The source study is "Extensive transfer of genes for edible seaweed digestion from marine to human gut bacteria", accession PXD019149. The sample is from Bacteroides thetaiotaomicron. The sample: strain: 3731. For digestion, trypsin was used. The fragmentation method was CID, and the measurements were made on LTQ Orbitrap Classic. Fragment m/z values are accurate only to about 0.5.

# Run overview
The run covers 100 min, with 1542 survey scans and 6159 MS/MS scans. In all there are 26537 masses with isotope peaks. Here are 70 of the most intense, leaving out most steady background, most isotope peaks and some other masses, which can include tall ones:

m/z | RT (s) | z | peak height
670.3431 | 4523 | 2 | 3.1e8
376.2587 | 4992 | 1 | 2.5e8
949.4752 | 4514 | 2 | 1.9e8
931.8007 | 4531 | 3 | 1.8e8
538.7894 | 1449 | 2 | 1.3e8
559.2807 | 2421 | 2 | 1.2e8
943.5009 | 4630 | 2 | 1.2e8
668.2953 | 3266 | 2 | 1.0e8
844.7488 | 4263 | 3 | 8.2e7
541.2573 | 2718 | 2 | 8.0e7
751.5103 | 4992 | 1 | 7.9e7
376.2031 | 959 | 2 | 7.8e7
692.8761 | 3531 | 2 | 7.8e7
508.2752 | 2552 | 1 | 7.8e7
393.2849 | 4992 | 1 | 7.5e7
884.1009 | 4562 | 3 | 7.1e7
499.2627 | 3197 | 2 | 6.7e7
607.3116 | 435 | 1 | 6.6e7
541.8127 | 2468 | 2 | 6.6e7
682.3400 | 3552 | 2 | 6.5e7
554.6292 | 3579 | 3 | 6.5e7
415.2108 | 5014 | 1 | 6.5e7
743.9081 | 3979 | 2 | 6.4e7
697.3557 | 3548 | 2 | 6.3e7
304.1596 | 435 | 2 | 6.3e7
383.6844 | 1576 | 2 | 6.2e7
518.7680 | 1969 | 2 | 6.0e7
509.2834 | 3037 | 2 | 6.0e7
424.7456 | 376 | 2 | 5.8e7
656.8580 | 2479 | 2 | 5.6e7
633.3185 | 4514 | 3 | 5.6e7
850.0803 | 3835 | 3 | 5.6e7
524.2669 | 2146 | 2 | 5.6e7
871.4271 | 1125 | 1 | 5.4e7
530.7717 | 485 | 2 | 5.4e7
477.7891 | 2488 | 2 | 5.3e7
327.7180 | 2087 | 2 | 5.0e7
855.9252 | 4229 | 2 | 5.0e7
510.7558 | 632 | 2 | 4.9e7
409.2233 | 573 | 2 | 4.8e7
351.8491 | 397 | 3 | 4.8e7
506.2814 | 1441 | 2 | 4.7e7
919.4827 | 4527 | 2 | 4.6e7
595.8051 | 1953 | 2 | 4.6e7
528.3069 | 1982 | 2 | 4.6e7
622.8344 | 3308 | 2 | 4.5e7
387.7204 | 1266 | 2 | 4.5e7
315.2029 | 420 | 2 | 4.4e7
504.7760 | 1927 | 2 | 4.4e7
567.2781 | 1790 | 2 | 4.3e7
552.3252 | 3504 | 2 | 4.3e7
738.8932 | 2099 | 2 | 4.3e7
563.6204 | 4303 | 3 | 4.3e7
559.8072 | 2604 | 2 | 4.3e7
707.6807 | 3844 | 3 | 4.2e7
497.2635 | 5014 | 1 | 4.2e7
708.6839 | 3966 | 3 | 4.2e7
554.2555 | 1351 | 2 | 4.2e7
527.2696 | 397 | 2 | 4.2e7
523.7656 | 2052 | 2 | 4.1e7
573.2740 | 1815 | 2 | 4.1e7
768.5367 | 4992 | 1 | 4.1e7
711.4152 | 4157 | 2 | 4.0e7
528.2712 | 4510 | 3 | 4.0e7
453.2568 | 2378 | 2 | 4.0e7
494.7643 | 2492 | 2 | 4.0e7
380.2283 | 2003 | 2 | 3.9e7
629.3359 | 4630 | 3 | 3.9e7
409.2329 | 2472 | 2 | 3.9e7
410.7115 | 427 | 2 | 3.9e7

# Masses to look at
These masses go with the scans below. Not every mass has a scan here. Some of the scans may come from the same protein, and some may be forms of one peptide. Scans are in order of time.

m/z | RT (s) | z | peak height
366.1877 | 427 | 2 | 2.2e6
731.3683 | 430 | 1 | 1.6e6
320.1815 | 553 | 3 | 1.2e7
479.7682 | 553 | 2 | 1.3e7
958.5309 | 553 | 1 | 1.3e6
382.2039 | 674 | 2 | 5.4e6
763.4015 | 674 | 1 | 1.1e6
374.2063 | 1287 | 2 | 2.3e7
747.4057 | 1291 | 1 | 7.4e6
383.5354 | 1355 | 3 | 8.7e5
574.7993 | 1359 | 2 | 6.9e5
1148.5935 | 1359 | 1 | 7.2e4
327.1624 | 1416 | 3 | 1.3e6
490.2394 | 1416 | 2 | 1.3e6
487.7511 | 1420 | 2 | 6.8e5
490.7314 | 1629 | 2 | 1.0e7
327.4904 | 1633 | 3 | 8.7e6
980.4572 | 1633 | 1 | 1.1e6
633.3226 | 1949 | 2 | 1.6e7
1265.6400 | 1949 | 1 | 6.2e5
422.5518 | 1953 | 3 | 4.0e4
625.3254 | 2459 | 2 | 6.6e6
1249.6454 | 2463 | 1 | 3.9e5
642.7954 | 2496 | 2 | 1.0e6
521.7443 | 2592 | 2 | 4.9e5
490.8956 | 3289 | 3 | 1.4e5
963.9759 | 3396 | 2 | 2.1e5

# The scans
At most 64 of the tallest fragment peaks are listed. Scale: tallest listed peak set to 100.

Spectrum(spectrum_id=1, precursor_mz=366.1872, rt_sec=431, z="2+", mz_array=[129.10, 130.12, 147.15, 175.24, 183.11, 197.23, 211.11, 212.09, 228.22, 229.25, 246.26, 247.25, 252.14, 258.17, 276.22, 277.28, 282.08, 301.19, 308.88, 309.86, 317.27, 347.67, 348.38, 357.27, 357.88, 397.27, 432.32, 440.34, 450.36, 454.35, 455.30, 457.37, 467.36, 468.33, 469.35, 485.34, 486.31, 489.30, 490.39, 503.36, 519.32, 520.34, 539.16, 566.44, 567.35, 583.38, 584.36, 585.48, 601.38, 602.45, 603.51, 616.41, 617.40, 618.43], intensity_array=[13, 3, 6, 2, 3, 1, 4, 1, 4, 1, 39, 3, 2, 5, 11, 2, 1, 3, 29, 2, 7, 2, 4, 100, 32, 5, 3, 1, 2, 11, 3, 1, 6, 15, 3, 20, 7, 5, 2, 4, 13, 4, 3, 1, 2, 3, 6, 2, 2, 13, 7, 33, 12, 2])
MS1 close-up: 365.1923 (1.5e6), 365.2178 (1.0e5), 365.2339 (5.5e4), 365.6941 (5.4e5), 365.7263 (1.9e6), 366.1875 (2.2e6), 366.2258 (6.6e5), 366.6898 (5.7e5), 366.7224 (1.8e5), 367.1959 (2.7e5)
Sequence: EVADAAR
Est. probability: 0.90
From: Large ribosomal subunit protein uL18 (rplR, Q8A492)
Ion assignments:
m/z 175.24: y1
m/z 211.11: b2-H2O
m/z 228.22: y2-H2O
m/z 246.26: y2
m/z 317.27: y3
m/z 357.27: p-H2O^2
m/z 397.27: b4-H2O
m/z 432.32: y4
m/z 468.33: b5-H2O
m/z 469.35: b5-H2O isotope
m/z 485.34: y5-H2O
m/z 503.36: y5
m/z 584.36: y6-H2O
m/z 585.48: y6-H2O isotope
m/z 602.45: y6

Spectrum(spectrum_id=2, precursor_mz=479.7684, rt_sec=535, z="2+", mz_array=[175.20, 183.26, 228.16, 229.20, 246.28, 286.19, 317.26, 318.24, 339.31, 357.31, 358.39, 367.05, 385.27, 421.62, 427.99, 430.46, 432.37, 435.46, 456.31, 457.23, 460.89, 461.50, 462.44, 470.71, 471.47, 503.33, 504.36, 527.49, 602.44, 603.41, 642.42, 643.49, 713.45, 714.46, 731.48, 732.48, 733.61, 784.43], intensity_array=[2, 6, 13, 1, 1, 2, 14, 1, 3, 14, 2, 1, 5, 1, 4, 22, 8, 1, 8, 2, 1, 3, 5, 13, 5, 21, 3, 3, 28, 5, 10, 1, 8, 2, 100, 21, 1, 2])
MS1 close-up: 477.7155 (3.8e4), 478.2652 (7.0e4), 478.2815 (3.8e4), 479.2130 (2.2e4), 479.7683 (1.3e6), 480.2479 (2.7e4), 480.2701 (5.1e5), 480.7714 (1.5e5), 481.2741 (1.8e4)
Against scan 1, the neutral mass is about 227.16 Da heavier. Recurring here: that scan's y1, y3, y4, y5 and y6.
Sequence: VKEVADAAR
Est. probability: 0.99
From: Large ribosomal subunit protein uL18 (rplR, Q8A492)
Ion assignments:
m/z 175.20: y1
m/z 228.16: b2 or y2-H2O
m/z 317.26: y3
m/z 339.31: b3-H2O
m/z 357.31: b3
m/z 358.39: b3 isotope
m/z 430.46: y8^2
m/z 432.37: y4
m/z 456.31: b4
m/z 457.23: b4 isotope
m/z 470.71: p-H2O^2
m/z 503.33: y5
m/z 504.36: y5 isotope
m/z 527.49: b5
m/z 602.44: y6
m/z 603.41: y6 isotope
m/z 642.42: b6
m/z 643.49: b6 isotope
m/z 731.48: y7
m/z 732.48: y7 isotope

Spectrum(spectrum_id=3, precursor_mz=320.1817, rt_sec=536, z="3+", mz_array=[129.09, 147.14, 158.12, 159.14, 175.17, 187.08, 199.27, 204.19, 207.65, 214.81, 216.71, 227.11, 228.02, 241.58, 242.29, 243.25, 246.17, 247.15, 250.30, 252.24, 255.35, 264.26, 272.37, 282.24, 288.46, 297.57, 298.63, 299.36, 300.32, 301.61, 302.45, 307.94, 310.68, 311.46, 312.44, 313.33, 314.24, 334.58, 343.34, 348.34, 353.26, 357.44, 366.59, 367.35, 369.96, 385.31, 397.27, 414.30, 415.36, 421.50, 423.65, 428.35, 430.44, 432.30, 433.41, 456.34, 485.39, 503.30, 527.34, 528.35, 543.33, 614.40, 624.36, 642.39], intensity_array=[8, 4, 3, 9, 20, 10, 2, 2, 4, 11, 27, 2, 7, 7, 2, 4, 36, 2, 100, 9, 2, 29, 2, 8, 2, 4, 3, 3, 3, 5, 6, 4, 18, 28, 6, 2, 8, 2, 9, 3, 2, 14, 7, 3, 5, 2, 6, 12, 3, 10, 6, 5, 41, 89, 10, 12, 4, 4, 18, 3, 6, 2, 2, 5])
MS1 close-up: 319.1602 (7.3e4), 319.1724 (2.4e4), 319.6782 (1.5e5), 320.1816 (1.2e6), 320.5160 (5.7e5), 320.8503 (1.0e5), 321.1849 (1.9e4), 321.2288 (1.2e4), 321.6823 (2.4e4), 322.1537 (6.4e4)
The same neutral mass as scan 2, at another charge and at about the same time. The peaks in common include scan 2's b4, b5, b6, y1, y4, y5 and y8^2.
Sequence: VKEVADAAR
Est. probability: 0.99
From: Large ribosomal subunit protein uL18 (rplR, Q8A492)
Ion assignments:
m/z 158.12: y1-NH3
m/z 159.14: y3^2
m/z 175.17: y1
m/z 216.71: y4^2
m/z 246.17: y2
m/z 252.24: y5^2
m/z 264.26: b5^2
m/z 357.44: b7^2 or y7-H2O^2
m/z 421.50: y8-H2O^2
m/z 430.44: y8^2
m/z 432.30: y4
m/z 433.41: y4 isotope
m/z 456.34: b4
m/z 503.30: y5
m/z 527.34: b5
m/z 528.35: b5 isotope
m/z 642.39: b6

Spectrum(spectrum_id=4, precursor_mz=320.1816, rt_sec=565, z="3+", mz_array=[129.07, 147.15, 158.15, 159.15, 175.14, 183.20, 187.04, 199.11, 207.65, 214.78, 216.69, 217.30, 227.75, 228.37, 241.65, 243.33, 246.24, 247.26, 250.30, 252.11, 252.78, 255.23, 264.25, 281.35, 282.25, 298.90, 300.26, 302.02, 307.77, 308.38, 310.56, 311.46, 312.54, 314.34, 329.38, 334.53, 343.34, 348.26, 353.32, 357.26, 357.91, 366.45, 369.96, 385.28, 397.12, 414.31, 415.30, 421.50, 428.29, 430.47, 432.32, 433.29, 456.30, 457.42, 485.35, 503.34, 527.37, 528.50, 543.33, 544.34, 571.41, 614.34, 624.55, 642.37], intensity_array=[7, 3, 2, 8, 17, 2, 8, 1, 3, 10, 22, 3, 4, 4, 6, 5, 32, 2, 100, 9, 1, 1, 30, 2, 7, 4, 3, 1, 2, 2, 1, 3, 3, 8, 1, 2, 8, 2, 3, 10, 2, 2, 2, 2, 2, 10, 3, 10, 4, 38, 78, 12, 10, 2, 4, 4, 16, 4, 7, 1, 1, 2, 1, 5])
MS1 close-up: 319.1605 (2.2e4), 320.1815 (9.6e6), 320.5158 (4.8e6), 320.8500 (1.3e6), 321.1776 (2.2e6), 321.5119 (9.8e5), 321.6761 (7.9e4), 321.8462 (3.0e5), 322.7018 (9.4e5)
The same precursor as scan 3 and at about the same time. Recurring here: scan 3's y1, y2, y3^2, y4, y4^2, y5, y5^2 and y8^2.
Sequence: VKEVADAAR
Est. probability: 0.99
From: Large ribosomal subunit protein uL18 (rplR, Q8A492)
Ion assignments:
m/z 159.15: y3^2
m/z 175.14: y1
m/z 216.69: y4^2
m/z 246.24: y2
m/z 252.11: y5^2
m/z 264.25: b5^2
m/z 314.34: p-H2O^3
m/z 357.26: b3 or b7^2
m/z 366.45: y7^2
m/z 421.50: y8-H2O^2
m/z 430.47: y8^2
m/z 432.32: y4
m/z 433.29: y4 isotope
m/z 456.30: b4
m/z 457.42: b4 isotope
m/z 503.34: y5
m/z 527.37: b5
m/z 528.50: b5 isotope
m/z 642.37: b6

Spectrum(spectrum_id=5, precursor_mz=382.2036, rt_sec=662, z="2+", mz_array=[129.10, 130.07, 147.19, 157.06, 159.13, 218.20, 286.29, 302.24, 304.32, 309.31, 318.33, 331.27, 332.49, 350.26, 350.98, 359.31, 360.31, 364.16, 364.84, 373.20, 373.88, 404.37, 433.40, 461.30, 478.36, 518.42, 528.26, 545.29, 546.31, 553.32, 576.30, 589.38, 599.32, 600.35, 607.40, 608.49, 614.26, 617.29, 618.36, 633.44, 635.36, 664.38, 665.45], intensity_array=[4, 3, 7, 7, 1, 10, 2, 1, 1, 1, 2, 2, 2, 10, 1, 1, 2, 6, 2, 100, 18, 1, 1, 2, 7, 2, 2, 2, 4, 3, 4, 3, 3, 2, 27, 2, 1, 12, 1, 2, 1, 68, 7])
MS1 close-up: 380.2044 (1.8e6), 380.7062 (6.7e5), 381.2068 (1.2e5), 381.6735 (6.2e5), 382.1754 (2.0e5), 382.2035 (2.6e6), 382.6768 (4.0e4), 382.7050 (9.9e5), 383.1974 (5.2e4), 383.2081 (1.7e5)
Sequence: VGEM(+15.99)IAK
Est. probability: 0.99
From: Large ribosomal subunit protein uL18 (rplR, Q8A492)
Ion assignments:
m/z 147.19: y1
m/z 157.06: b2
m/z 218.20: y2
m/z 331.27: y3
m/z 373.20: p-H2O^2
m/z 461.30: y4-NH3
m/z 478.36: y4
m/z 528.26: b5-H2O
m/z 546.31: b5
m/z 599.32: b6-H2O
m/z 607.40: y5
m/z 608.49: y5 isotope
m/z 617.29: b6
m/z 618.36: b6 isotope
m/z 664.38: y6
m/z 665.45: y6 isotope

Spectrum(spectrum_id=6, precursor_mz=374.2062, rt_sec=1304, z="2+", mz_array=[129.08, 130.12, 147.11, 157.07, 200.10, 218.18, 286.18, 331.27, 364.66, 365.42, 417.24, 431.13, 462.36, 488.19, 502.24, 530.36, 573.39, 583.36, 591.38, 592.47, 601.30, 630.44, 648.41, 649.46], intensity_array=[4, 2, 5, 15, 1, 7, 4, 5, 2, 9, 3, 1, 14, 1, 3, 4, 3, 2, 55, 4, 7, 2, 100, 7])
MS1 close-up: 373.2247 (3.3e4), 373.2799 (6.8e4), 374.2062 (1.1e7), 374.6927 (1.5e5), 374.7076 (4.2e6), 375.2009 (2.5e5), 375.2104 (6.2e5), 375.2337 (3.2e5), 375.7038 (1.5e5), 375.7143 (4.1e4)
Against scan 5, this peptide measures about 15.99 Da lighter. The peaks in common include scan 5's b2, y1, y2 and y3. Shifted by that mass: that scan's b5 to 530.36, b6 to 601.30, y4 to 462.36, y5 to 591.38, y6 to 648.41.
Sequence: VGEMIAK
Est. probability: 0.99
From: Large ribosomal subunit protein uL18 (rplR, Q8A492)
Ion assignments:
m/z 147.11: y1
m/z 157.07: b2
m/z 218.18: y2
m/z 286.18: b3
m/z 331.27: y3
m/z 365.42: p-H2O^2
m/z 417.24: b4
m/z 462.36: y4
m/z 502.24: a5
m/z 530.36: b5
m/z 583.36: b6-H2O
m/z 591.38: y5
m/z 592.47: y5 isotope
m/z 601.30: b6
m/z 630.44: y6-H2O
m/z 648.41: y6
m/z 649.46: y6 isotope

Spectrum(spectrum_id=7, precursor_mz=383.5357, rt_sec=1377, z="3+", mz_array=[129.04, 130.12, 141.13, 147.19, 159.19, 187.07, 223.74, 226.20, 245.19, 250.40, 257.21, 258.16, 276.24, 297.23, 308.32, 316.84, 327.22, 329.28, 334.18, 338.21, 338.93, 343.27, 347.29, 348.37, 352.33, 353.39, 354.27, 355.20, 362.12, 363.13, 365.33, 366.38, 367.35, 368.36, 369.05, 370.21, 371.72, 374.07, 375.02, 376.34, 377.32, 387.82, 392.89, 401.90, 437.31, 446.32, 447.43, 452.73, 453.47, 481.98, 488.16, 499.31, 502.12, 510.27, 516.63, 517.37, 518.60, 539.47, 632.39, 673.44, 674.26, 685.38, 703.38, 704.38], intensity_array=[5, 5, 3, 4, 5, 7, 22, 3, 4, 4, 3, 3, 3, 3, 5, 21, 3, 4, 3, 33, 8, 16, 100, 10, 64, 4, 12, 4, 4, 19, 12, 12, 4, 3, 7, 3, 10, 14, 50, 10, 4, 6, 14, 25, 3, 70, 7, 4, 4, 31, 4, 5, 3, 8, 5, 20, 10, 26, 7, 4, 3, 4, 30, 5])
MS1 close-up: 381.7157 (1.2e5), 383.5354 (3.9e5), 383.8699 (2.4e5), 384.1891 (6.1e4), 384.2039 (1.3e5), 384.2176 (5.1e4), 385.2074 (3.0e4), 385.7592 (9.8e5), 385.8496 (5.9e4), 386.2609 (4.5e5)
Sequence: ADKTTWVAEK
Est. probability: 0.99
From: Flavodoxin (isiB, A0A0P0FRF3)
Ion assignments:
m/z 147.19: y1
m/z 187.07: b2
m/z 223.74: y4^2
m/z 276.24: y2
m/z 297.23: b3-H2O
m/z 316.84: y5^2
m/z 329.28: y3-H2O
m/z 343.27: b6-H2O^2
m/z 347.29: y3
m/z 352.33: b6^2
m/z 392.89: b7-H2O^2
m/z 401.90: b7^2
m/z 446.32: y4
m/z 447.43: y4 isotope
m/z 481.98: y8^2
m/z 517.37: b5
m/z 539.47: y9^2
m/z 632.39: y5
m/z 703.38: b6
m/z 704.38: b6 isotope

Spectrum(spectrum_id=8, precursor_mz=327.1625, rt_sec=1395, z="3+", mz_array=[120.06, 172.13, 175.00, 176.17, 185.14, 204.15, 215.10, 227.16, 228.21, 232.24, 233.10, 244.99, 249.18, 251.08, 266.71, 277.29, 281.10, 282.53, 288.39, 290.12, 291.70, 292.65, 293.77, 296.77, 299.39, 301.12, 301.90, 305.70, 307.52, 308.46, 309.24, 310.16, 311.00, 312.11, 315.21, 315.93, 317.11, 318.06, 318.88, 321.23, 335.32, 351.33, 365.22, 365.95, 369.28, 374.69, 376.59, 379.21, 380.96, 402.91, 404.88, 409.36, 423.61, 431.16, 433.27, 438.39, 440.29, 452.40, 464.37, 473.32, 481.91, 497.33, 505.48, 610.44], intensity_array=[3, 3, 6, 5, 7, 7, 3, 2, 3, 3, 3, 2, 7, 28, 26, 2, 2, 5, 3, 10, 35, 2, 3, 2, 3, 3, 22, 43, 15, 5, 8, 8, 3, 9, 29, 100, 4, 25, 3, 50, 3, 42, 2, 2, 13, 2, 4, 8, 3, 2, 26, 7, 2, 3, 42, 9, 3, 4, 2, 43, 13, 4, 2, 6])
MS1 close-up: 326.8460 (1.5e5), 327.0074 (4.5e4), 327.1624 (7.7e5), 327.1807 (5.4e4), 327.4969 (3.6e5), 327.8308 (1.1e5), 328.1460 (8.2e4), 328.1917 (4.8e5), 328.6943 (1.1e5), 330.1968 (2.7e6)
Sequence: NGYLYHGR
Est. probability: 0.99
From: Large ribosomal subunit protein uL18 (rplR, Q8A492)
Ion assignments:
m/z 172.13: b2
m/z 175.00: y1
m/z 232.24: y2
m/z 266.71: y4^2
m/z 318.06: b3-NH3
m/z 321.23: p-H2O^3
m/z 351.33: y3-H2O
m/z 369.28: y3
m/z 404.88: y6^2
m/z 433.27: y7^2

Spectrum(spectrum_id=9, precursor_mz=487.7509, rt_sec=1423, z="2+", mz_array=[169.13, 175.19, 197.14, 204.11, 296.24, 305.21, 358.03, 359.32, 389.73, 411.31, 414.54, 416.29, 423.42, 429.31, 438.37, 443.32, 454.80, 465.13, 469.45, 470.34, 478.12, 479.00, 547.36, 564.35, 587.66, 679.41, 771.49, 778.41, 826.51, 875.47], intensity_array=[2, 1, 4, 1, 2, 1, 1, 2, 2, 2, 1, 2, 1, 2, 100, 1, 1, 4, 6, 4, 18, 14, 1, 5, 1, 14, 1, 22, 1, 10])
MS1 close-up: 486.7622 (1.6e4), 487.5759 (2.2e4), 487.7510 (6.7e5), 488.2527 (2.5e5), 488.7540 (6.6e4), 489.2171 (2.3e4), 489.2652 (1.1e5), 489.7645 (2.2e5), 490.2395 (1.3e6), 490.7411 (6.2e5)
Sequence: VPVDQMTGK
Est. probability: 0.99
From: Pyridoxamine 5'-phosphate oxidase family protein (K0H07_22515, A0AAW4ZE69)
Ion assignments:
m/z 197.14: b2
m/z 305.21: y3
m/z 389.73: y7^2
m/z 411.31: b4
m/z 429.31: y8-H2O^2
m/z 438.37: y8^2
m/z 564.35: y5
m/z 679.41: y6
m/z 778.41: y7
m/z 875.47: y8

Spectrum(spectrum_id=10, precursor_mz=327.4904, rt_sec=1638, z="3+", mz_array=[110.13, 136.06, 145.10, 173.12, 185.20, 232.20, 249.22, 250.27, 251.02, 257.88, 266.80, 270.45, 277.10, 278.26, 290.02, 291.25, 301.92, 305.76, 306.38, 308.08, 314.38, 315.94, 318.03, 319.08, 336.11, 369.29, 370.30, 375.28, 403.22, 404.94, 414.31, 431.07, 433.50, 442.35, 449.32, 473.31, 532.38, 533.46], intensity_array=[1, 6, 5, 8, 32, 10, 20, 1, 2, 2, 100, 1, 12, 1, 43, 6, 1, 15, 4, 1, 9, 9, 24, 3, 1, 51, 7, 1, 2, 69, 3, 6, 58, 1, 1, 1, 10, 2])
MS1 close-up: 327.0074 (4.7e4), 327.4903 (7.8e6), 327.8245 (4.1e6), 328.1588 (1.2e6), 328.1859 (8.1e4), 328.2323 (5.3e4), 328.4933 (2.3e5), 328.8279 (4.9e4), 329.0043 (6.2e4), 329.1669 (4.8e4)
Compared with scan 8, this peptide measures about 0.98 Da heavier. The peaks in common include scan 8's y2, y3, y4^2, y6^2 and y7^2.
Sequence: N(+0.98)GYLYHGR
Est. probability: 0.98
From: Large ribosomal subunit protein uL18 (rplR, Q8A492)
Ion assignments:
m/z 136.06: imm Y
m/z 145.10: a2
m/z 173.12: b2
m/z 185.20: y3^2
m/z 232.20: y2
m/z 266.80: y4^2
m/z 318.03: b3-H2O
m/z 369.29: y3
m/z 370.30: y3 isotope
m/z 404.94: y6^2
m/z 433.50: y7^2
m/z 532.38: y4
m/z 533.46: y4 isotope

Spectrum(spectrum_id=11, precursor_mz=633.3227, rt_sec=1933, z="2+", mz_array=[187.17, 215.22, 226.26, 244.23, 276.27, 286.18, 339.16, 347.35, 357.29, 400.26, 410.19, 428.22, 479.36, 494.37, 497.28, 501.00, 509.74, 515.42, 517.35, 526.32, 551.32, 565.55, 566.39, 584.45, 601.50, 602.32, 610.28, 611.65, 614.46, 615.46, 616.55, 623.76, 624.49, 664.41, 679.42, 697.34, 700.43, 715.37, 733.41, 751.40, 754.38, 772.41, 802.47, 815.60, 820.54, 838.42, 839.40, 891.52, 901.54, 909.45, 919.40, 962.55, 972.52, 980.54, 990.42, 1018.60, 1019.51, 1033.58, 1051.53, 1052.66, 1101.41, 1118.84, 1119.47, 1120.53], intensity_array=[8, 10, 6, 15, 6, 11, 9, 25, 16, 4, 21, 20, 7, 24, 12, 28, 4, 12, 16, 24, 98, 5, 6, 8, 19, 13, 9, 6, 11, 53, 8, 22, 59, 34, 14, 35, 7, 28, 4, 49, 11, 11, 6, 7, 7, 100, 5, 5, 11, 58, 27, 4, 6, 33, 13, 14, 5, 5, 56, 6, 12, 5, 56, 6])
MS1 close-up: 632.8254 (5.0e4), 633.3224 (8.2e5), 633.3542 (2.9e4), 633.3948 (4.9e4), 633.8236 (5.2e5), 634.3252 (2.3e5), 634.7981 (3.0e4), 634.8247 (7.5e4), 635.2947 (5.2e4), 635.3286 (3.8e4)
Sequence: TLAAASSLGM(+15.99)AEK
Est. probability: 0.99
From: Large ribosomal subunit protein uL18 (rplR, Q8A492)
Ion assignments:
m/z 187.17: a2
m/z 215.22: b2
m/z 276.27: y2
m/z 286.18: b3
m/z 339.16: b4-H2O
m/z 347.35: y3
m/z 357.29: b4
m/z 400.26: a5
m/z 410.19: b5-H2O
m/z 428.22: b5
m/z 494.37: y4
m/z 497.28: b6-H2O
m/z 515.42: b6
m/z 526.32: y11^2
m/z 551.32: y5
m/z 584.45: b7-H2O
m/z 624.49: p-H2O^2
m/z 664.41: y6
m/z 697.34: b8-H2O
m/z 715.37: b8
m/z 733.41: y7-H2O
m/z 751.40: y7
m/z 754.38: b9-H2O
m/z 772.41: b9
m/z 820.54: y8-H2O
m/z 838.42: y8
m/z 839.40: y8 isotope
m/z 901.54: b10-H2O
m/z 909.45: y9
m/z 919.40: b10
m/z 972.52: b11-H2O
m/z 980.54: y10
m/z 990.42: b11
m/z 1033.58: y11-H2O
m/z 1051.53: y11
m/z 1052.66: y11 isotope
m/z 1101.41: b12-H2O
m/z 1119.47: b12
m/z 1120.53: b12 isotope

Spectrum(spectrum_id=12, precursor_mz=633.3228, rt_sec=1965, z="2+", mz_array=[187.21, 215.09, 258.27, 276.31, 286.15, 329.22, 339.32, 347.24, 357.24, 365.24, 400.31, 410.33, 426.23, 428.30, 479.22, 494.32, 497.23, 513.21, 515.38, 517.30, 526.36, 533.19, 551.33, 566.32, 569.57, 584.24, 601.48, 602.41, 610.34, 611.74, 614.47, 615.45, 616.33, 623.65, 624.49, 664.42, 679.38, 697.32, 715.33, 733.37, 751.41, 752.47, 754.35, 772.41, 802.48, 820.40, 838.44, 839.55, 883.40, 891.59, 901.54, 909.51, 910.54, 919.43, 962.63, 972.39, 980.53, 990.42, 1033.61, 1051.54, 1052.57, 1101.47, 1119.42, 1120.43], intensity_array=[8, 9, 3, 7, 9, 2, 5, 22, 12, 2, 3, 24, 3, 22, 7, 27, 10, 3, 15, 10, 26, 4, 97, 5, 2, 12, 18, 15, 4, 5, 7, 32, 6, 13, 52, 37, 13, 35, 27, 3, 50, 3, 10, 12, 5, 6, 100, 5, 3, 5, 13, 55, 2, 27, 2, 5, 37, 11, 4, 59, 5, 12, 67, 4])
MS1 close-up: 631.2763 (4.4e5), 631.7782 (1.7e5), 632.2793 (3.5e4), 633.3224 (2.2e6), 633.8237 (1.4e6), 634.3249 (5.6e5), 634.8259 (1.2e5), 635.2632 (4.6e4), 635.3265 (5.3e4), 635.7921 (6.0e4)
The same precursor as scan 11. Recurring here: that scan's y5, y6, y7, y8, y9, y10, y11 and y11^2.
Sequence: TLAAASSLGM(+15.99)AEK
Est. probability: 0.99
From: Large ribosomal subunit protein uL18 (rplR, Q8A492)
Ion assignments:
m/z 187.21: a2
m/z 215.09: b2
m/z 276.31: y2
m/z 286.15: b3
m/z 339.32: b4-H2O
m/z 347.24: y3
m/z 357.24: b4
m/z 400.31: a5
m/z 410.33: b5-H2O
m/z 428.30: b5
m/z 494.32: y4
m/z 497.23: b6-H2O
m/z 515.38: b6
m/z 517.30: y11-H2O^2
m/z 526.36: y11^2
m/z 533.19: y5-H2O
m/z 551.33: y5
m/z 602.41: b7
m/z 624.49: p-H2O^2
m/z 664.42: y6
m/z 715.33: b8
m/z 733.37: y7-H2O
m/z 751.41: y7
m/z 752.47: y7 isotope
m/z 772.41: b9
m/z 820.40: y8-H2O
m/z 838.44: y8
m/z 839.55: y8 isotope
m/z 901.54: b10-H2O
m/z 909.51: y9
m/z 910.54: y9 isotope
m/z 919.43: b10
m/z 980.53: y10
m/z 990.42: b11
m/z 1033.61: y11-H2O
m/z 1051.54: y11
m/z 1052.57: y11 isotope
m/z 1101.47: b12-H2O

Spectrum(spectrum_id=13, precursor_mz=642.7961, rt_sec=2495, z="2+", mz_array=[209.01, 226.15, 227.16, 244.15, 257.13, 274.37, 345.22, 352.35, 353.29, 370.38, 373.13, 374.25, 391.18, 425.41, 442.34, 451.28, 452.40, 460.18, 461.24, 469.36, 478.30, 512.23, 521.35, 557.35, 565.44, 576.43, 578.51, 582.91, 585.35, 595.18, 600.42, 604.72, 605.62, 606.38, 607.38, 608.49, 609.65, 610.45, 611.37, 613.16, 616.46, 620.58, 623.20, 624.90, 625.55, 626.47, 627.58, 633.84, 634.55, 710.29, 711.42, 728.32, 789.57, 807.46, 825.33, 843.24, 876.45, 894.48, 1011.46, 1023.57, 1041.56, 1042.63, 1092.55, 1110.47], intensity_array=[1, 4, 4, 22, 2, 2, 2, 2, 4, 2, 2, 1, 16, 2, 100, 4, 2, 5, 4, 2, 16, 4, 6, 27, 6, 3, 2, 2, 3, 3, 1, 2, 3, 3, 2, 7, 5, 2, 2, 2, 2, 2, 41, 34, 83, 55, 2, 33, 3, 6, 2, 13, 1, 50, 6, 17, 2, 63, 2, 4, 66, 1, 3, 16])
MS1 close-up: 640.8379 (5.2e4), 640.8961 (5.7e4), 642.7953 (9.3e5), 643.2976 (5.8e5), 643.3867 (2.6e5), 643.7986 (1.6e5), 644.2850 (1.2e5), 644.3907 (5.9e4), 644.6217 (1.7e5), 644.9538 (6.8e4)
Sequence: DQFSYSDPAVR
Est. probability: 0.99
From: Pyridoxamine 5'-phosphate oxidase family protein (K0H07_22515, A0AAW4ZE69)
Ion assignments:
m/z 226.15: b2-H2O
m/z 244.15: b2
m/z 391.18: b3
m/z 442.34: y4
m/z 460.18: b4-H2O
m/z 478.30: b4
m/z 521.35: y9^2
m/z 557.35: y5
m/z 585.35: y10^2
m/z 623.20: b5-H2O
m/z 633.84: p-H2O^2
m/z 710.29: b6-H2O
m/z 711.42: b6-H2O isotope
m/z 728.32: b6
m/z 807.46: y7
m/z 825.33: b7-H2O
m/z 843.24: b7
m/z 876.45: y8-H2O
m/z 894.48: y8
m/z 1011.46: b9
m/z 1023.57: y9-H2O
m/z 1041.56: y9
m/z 1042.63: y9 isotope
m/z 1092.55: b10-H2O
m/z 1110.47: b10

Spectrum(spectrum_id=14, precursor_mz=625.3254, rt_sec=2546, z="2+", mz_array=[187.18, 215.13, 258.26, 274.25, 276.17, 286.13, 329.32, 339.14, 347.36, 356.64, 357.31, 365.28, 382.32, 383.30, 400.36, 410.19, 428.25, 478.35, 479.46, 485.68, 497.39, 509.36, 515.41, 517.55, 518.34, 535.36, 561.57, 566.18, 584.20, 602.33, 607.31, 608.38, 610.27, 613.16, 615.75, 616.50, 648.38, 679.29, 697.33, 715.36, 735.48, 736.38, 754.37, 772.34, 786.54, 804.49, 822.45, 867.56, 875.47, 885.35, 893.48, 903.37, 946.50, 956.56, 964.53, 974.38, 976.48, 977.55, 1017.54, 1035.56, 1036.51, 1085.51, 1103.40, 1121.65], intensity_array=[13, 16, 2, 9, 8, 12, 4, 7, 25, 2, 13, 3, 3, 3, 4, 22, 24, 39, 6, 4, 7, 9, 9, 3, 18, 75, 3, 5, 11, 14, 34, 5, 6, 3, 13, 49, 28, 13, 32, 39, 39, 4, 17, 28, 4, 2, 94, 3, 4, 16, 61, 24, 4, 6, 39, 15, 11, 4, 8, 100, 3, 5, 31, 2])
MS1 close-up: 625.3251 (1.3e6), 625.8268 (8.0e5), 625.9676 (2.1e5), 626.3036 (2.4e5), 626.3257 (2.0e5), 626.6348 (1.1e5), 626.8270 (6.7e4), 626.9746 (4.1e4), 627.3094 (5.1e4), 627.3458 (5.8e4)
Against scan 11, the neutral mass is about 15.99 Da lighter. The peaks in common include scan 11's b3, b4, b5, b6, b8, b9, y2 and y3. Shifted by that mass: scan 11's b10 to 903.37, b11 to 974.38, b12 to 1103.40, y4 to 478.35, y5 to 535.36.
Sequence: TLAAASSLGMAEK
Est. probability: 0.99
From: Large ribosomal subunit protein uL18 (rplR, Q8A492)
Ion assignments:
m/z 187.18: a2
m/z 215.13: b2
m/z 276.17: y2
m/z 286.13: b3
m/z 339.14: b4-H2O
m/z 347.36: y3
m/z 357.31: b4
m/z 400.36: a5
m/z 410.19: b5-H2O
m/z 428.25: b5
m/z 478.35: y4
m/z 479.46: y4 isotope
m/z 497.39: b6-H2O
m/z 509.36: y11-H2O^2
m/z 515.41: b6
m/z 518.34: y11^2 or y5-NH3
m/z 535.36: y5
m/z 584.20: b7-H2O
m/z 602.33: b7
m/z 616.50: p-H2O^2
m/z 648.38: y6
m/z 697.33: b8-H2O
m/z 715.36: b8
m/z 735.48: y7
m/z 736.38: y7 isotope
m/z 754.37: b9-H2O
m/z 772.34: b9
m/z 804.49: y8-H2O
m/z 822.45: y8
m/z 885.35: b10-H2O
m/z 893.48: y9
m/z 903.37: b10
m/z 956.56: b11-H2O
m/z 964.53: y10
m/z 974.38: b11
m/z 1017.54: y11-H2O
m/z 1035.56: y11
m/z 1036.51: y11 isotope
m/z 1085.51: b12-H2O
m/z 1103.40: b12

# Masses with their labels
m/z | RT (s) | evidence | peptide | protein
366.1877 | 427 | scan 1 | EVADAAR | rplR
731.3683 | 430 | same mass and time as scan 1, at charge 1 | EVADAAR | rplR
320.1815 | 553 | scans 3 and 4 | VKEVADAAR | rplR
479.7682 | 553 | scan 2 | VKEVADAAR | rplR
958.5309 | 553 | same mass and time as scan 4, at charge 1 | VKEVADAAR | rplR
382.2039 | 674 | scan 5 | VGEM(+15.99)IAK | rplR
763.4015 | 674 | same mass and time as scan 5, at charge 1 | VGEM(+15.99)IAK | rplR
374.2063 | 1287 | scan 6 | VGEMIAK | rplR
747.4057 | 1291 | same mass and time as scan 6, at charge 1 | VGEMIAK | rplR
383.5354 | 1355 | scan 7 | ADKTTWVAEK | isiB
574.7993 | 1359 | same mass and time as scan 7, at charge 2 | ADKTTWVAEK | isiB
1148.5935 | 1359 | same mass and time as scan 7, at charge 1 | ADKTTWVAEK | isiB
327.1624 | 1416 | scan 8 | NGYLYHGR | rplR
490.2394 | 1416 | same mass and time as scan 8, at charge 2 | NGYLYHGR | rplR
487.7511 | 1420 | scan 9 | VPVDQMTGK | Pyridoxamine 5'-phosphate oxidase family protein (A0AAW4ZE69)
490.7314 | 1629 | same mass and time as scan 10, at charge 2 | N(+0.98)GYLYHGR | rplR
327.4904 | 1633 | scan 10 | N(+0.98)GYLYHGR | rplR
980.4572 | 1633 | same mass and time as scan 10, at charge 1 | N(+0.98)GYLYHGR | rplR
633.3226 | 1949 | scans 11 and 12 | TLAAASSLGM(+15.99)AEK | rplR
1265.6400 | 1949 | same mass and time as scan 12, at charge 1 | TLAAASSLGM(+15.99)AEK | rplR
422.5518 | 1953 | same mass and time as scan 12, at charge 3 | TLAAASSLGM(+15.99)AEK | rplR
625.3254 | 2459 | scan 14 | TLAAASSLGMAEK | rplR
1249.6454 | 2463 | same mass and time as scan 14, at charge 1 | TLAAASSLGMAEK | rplR
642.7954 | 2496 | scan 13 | DQFSYSDPAVR | Pyridoxamine 5'-phosphate oxidase family protein (A0AAW4ZE69)
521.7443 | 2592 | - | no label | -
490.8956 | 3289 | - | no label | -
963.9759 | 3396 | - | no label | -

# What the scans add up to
- Scans 1, 2, 3, 4, 5, 6, 8, 10, 11, 12 and 14: 5 peptides of Large ribosomal subunit protein uL18 (rplR, Q8A492). These scans cover residues 49-61, 71-77 and 92-108 of its 114 residues.
- Scans 9 and 13: 2 peptides of Pyridoxamine 5'-phosphate oxidase family protein (K0H07_22515, A0AAW4ZE69). These scans cover residues 124-134 and 141-149 of its 159 residues.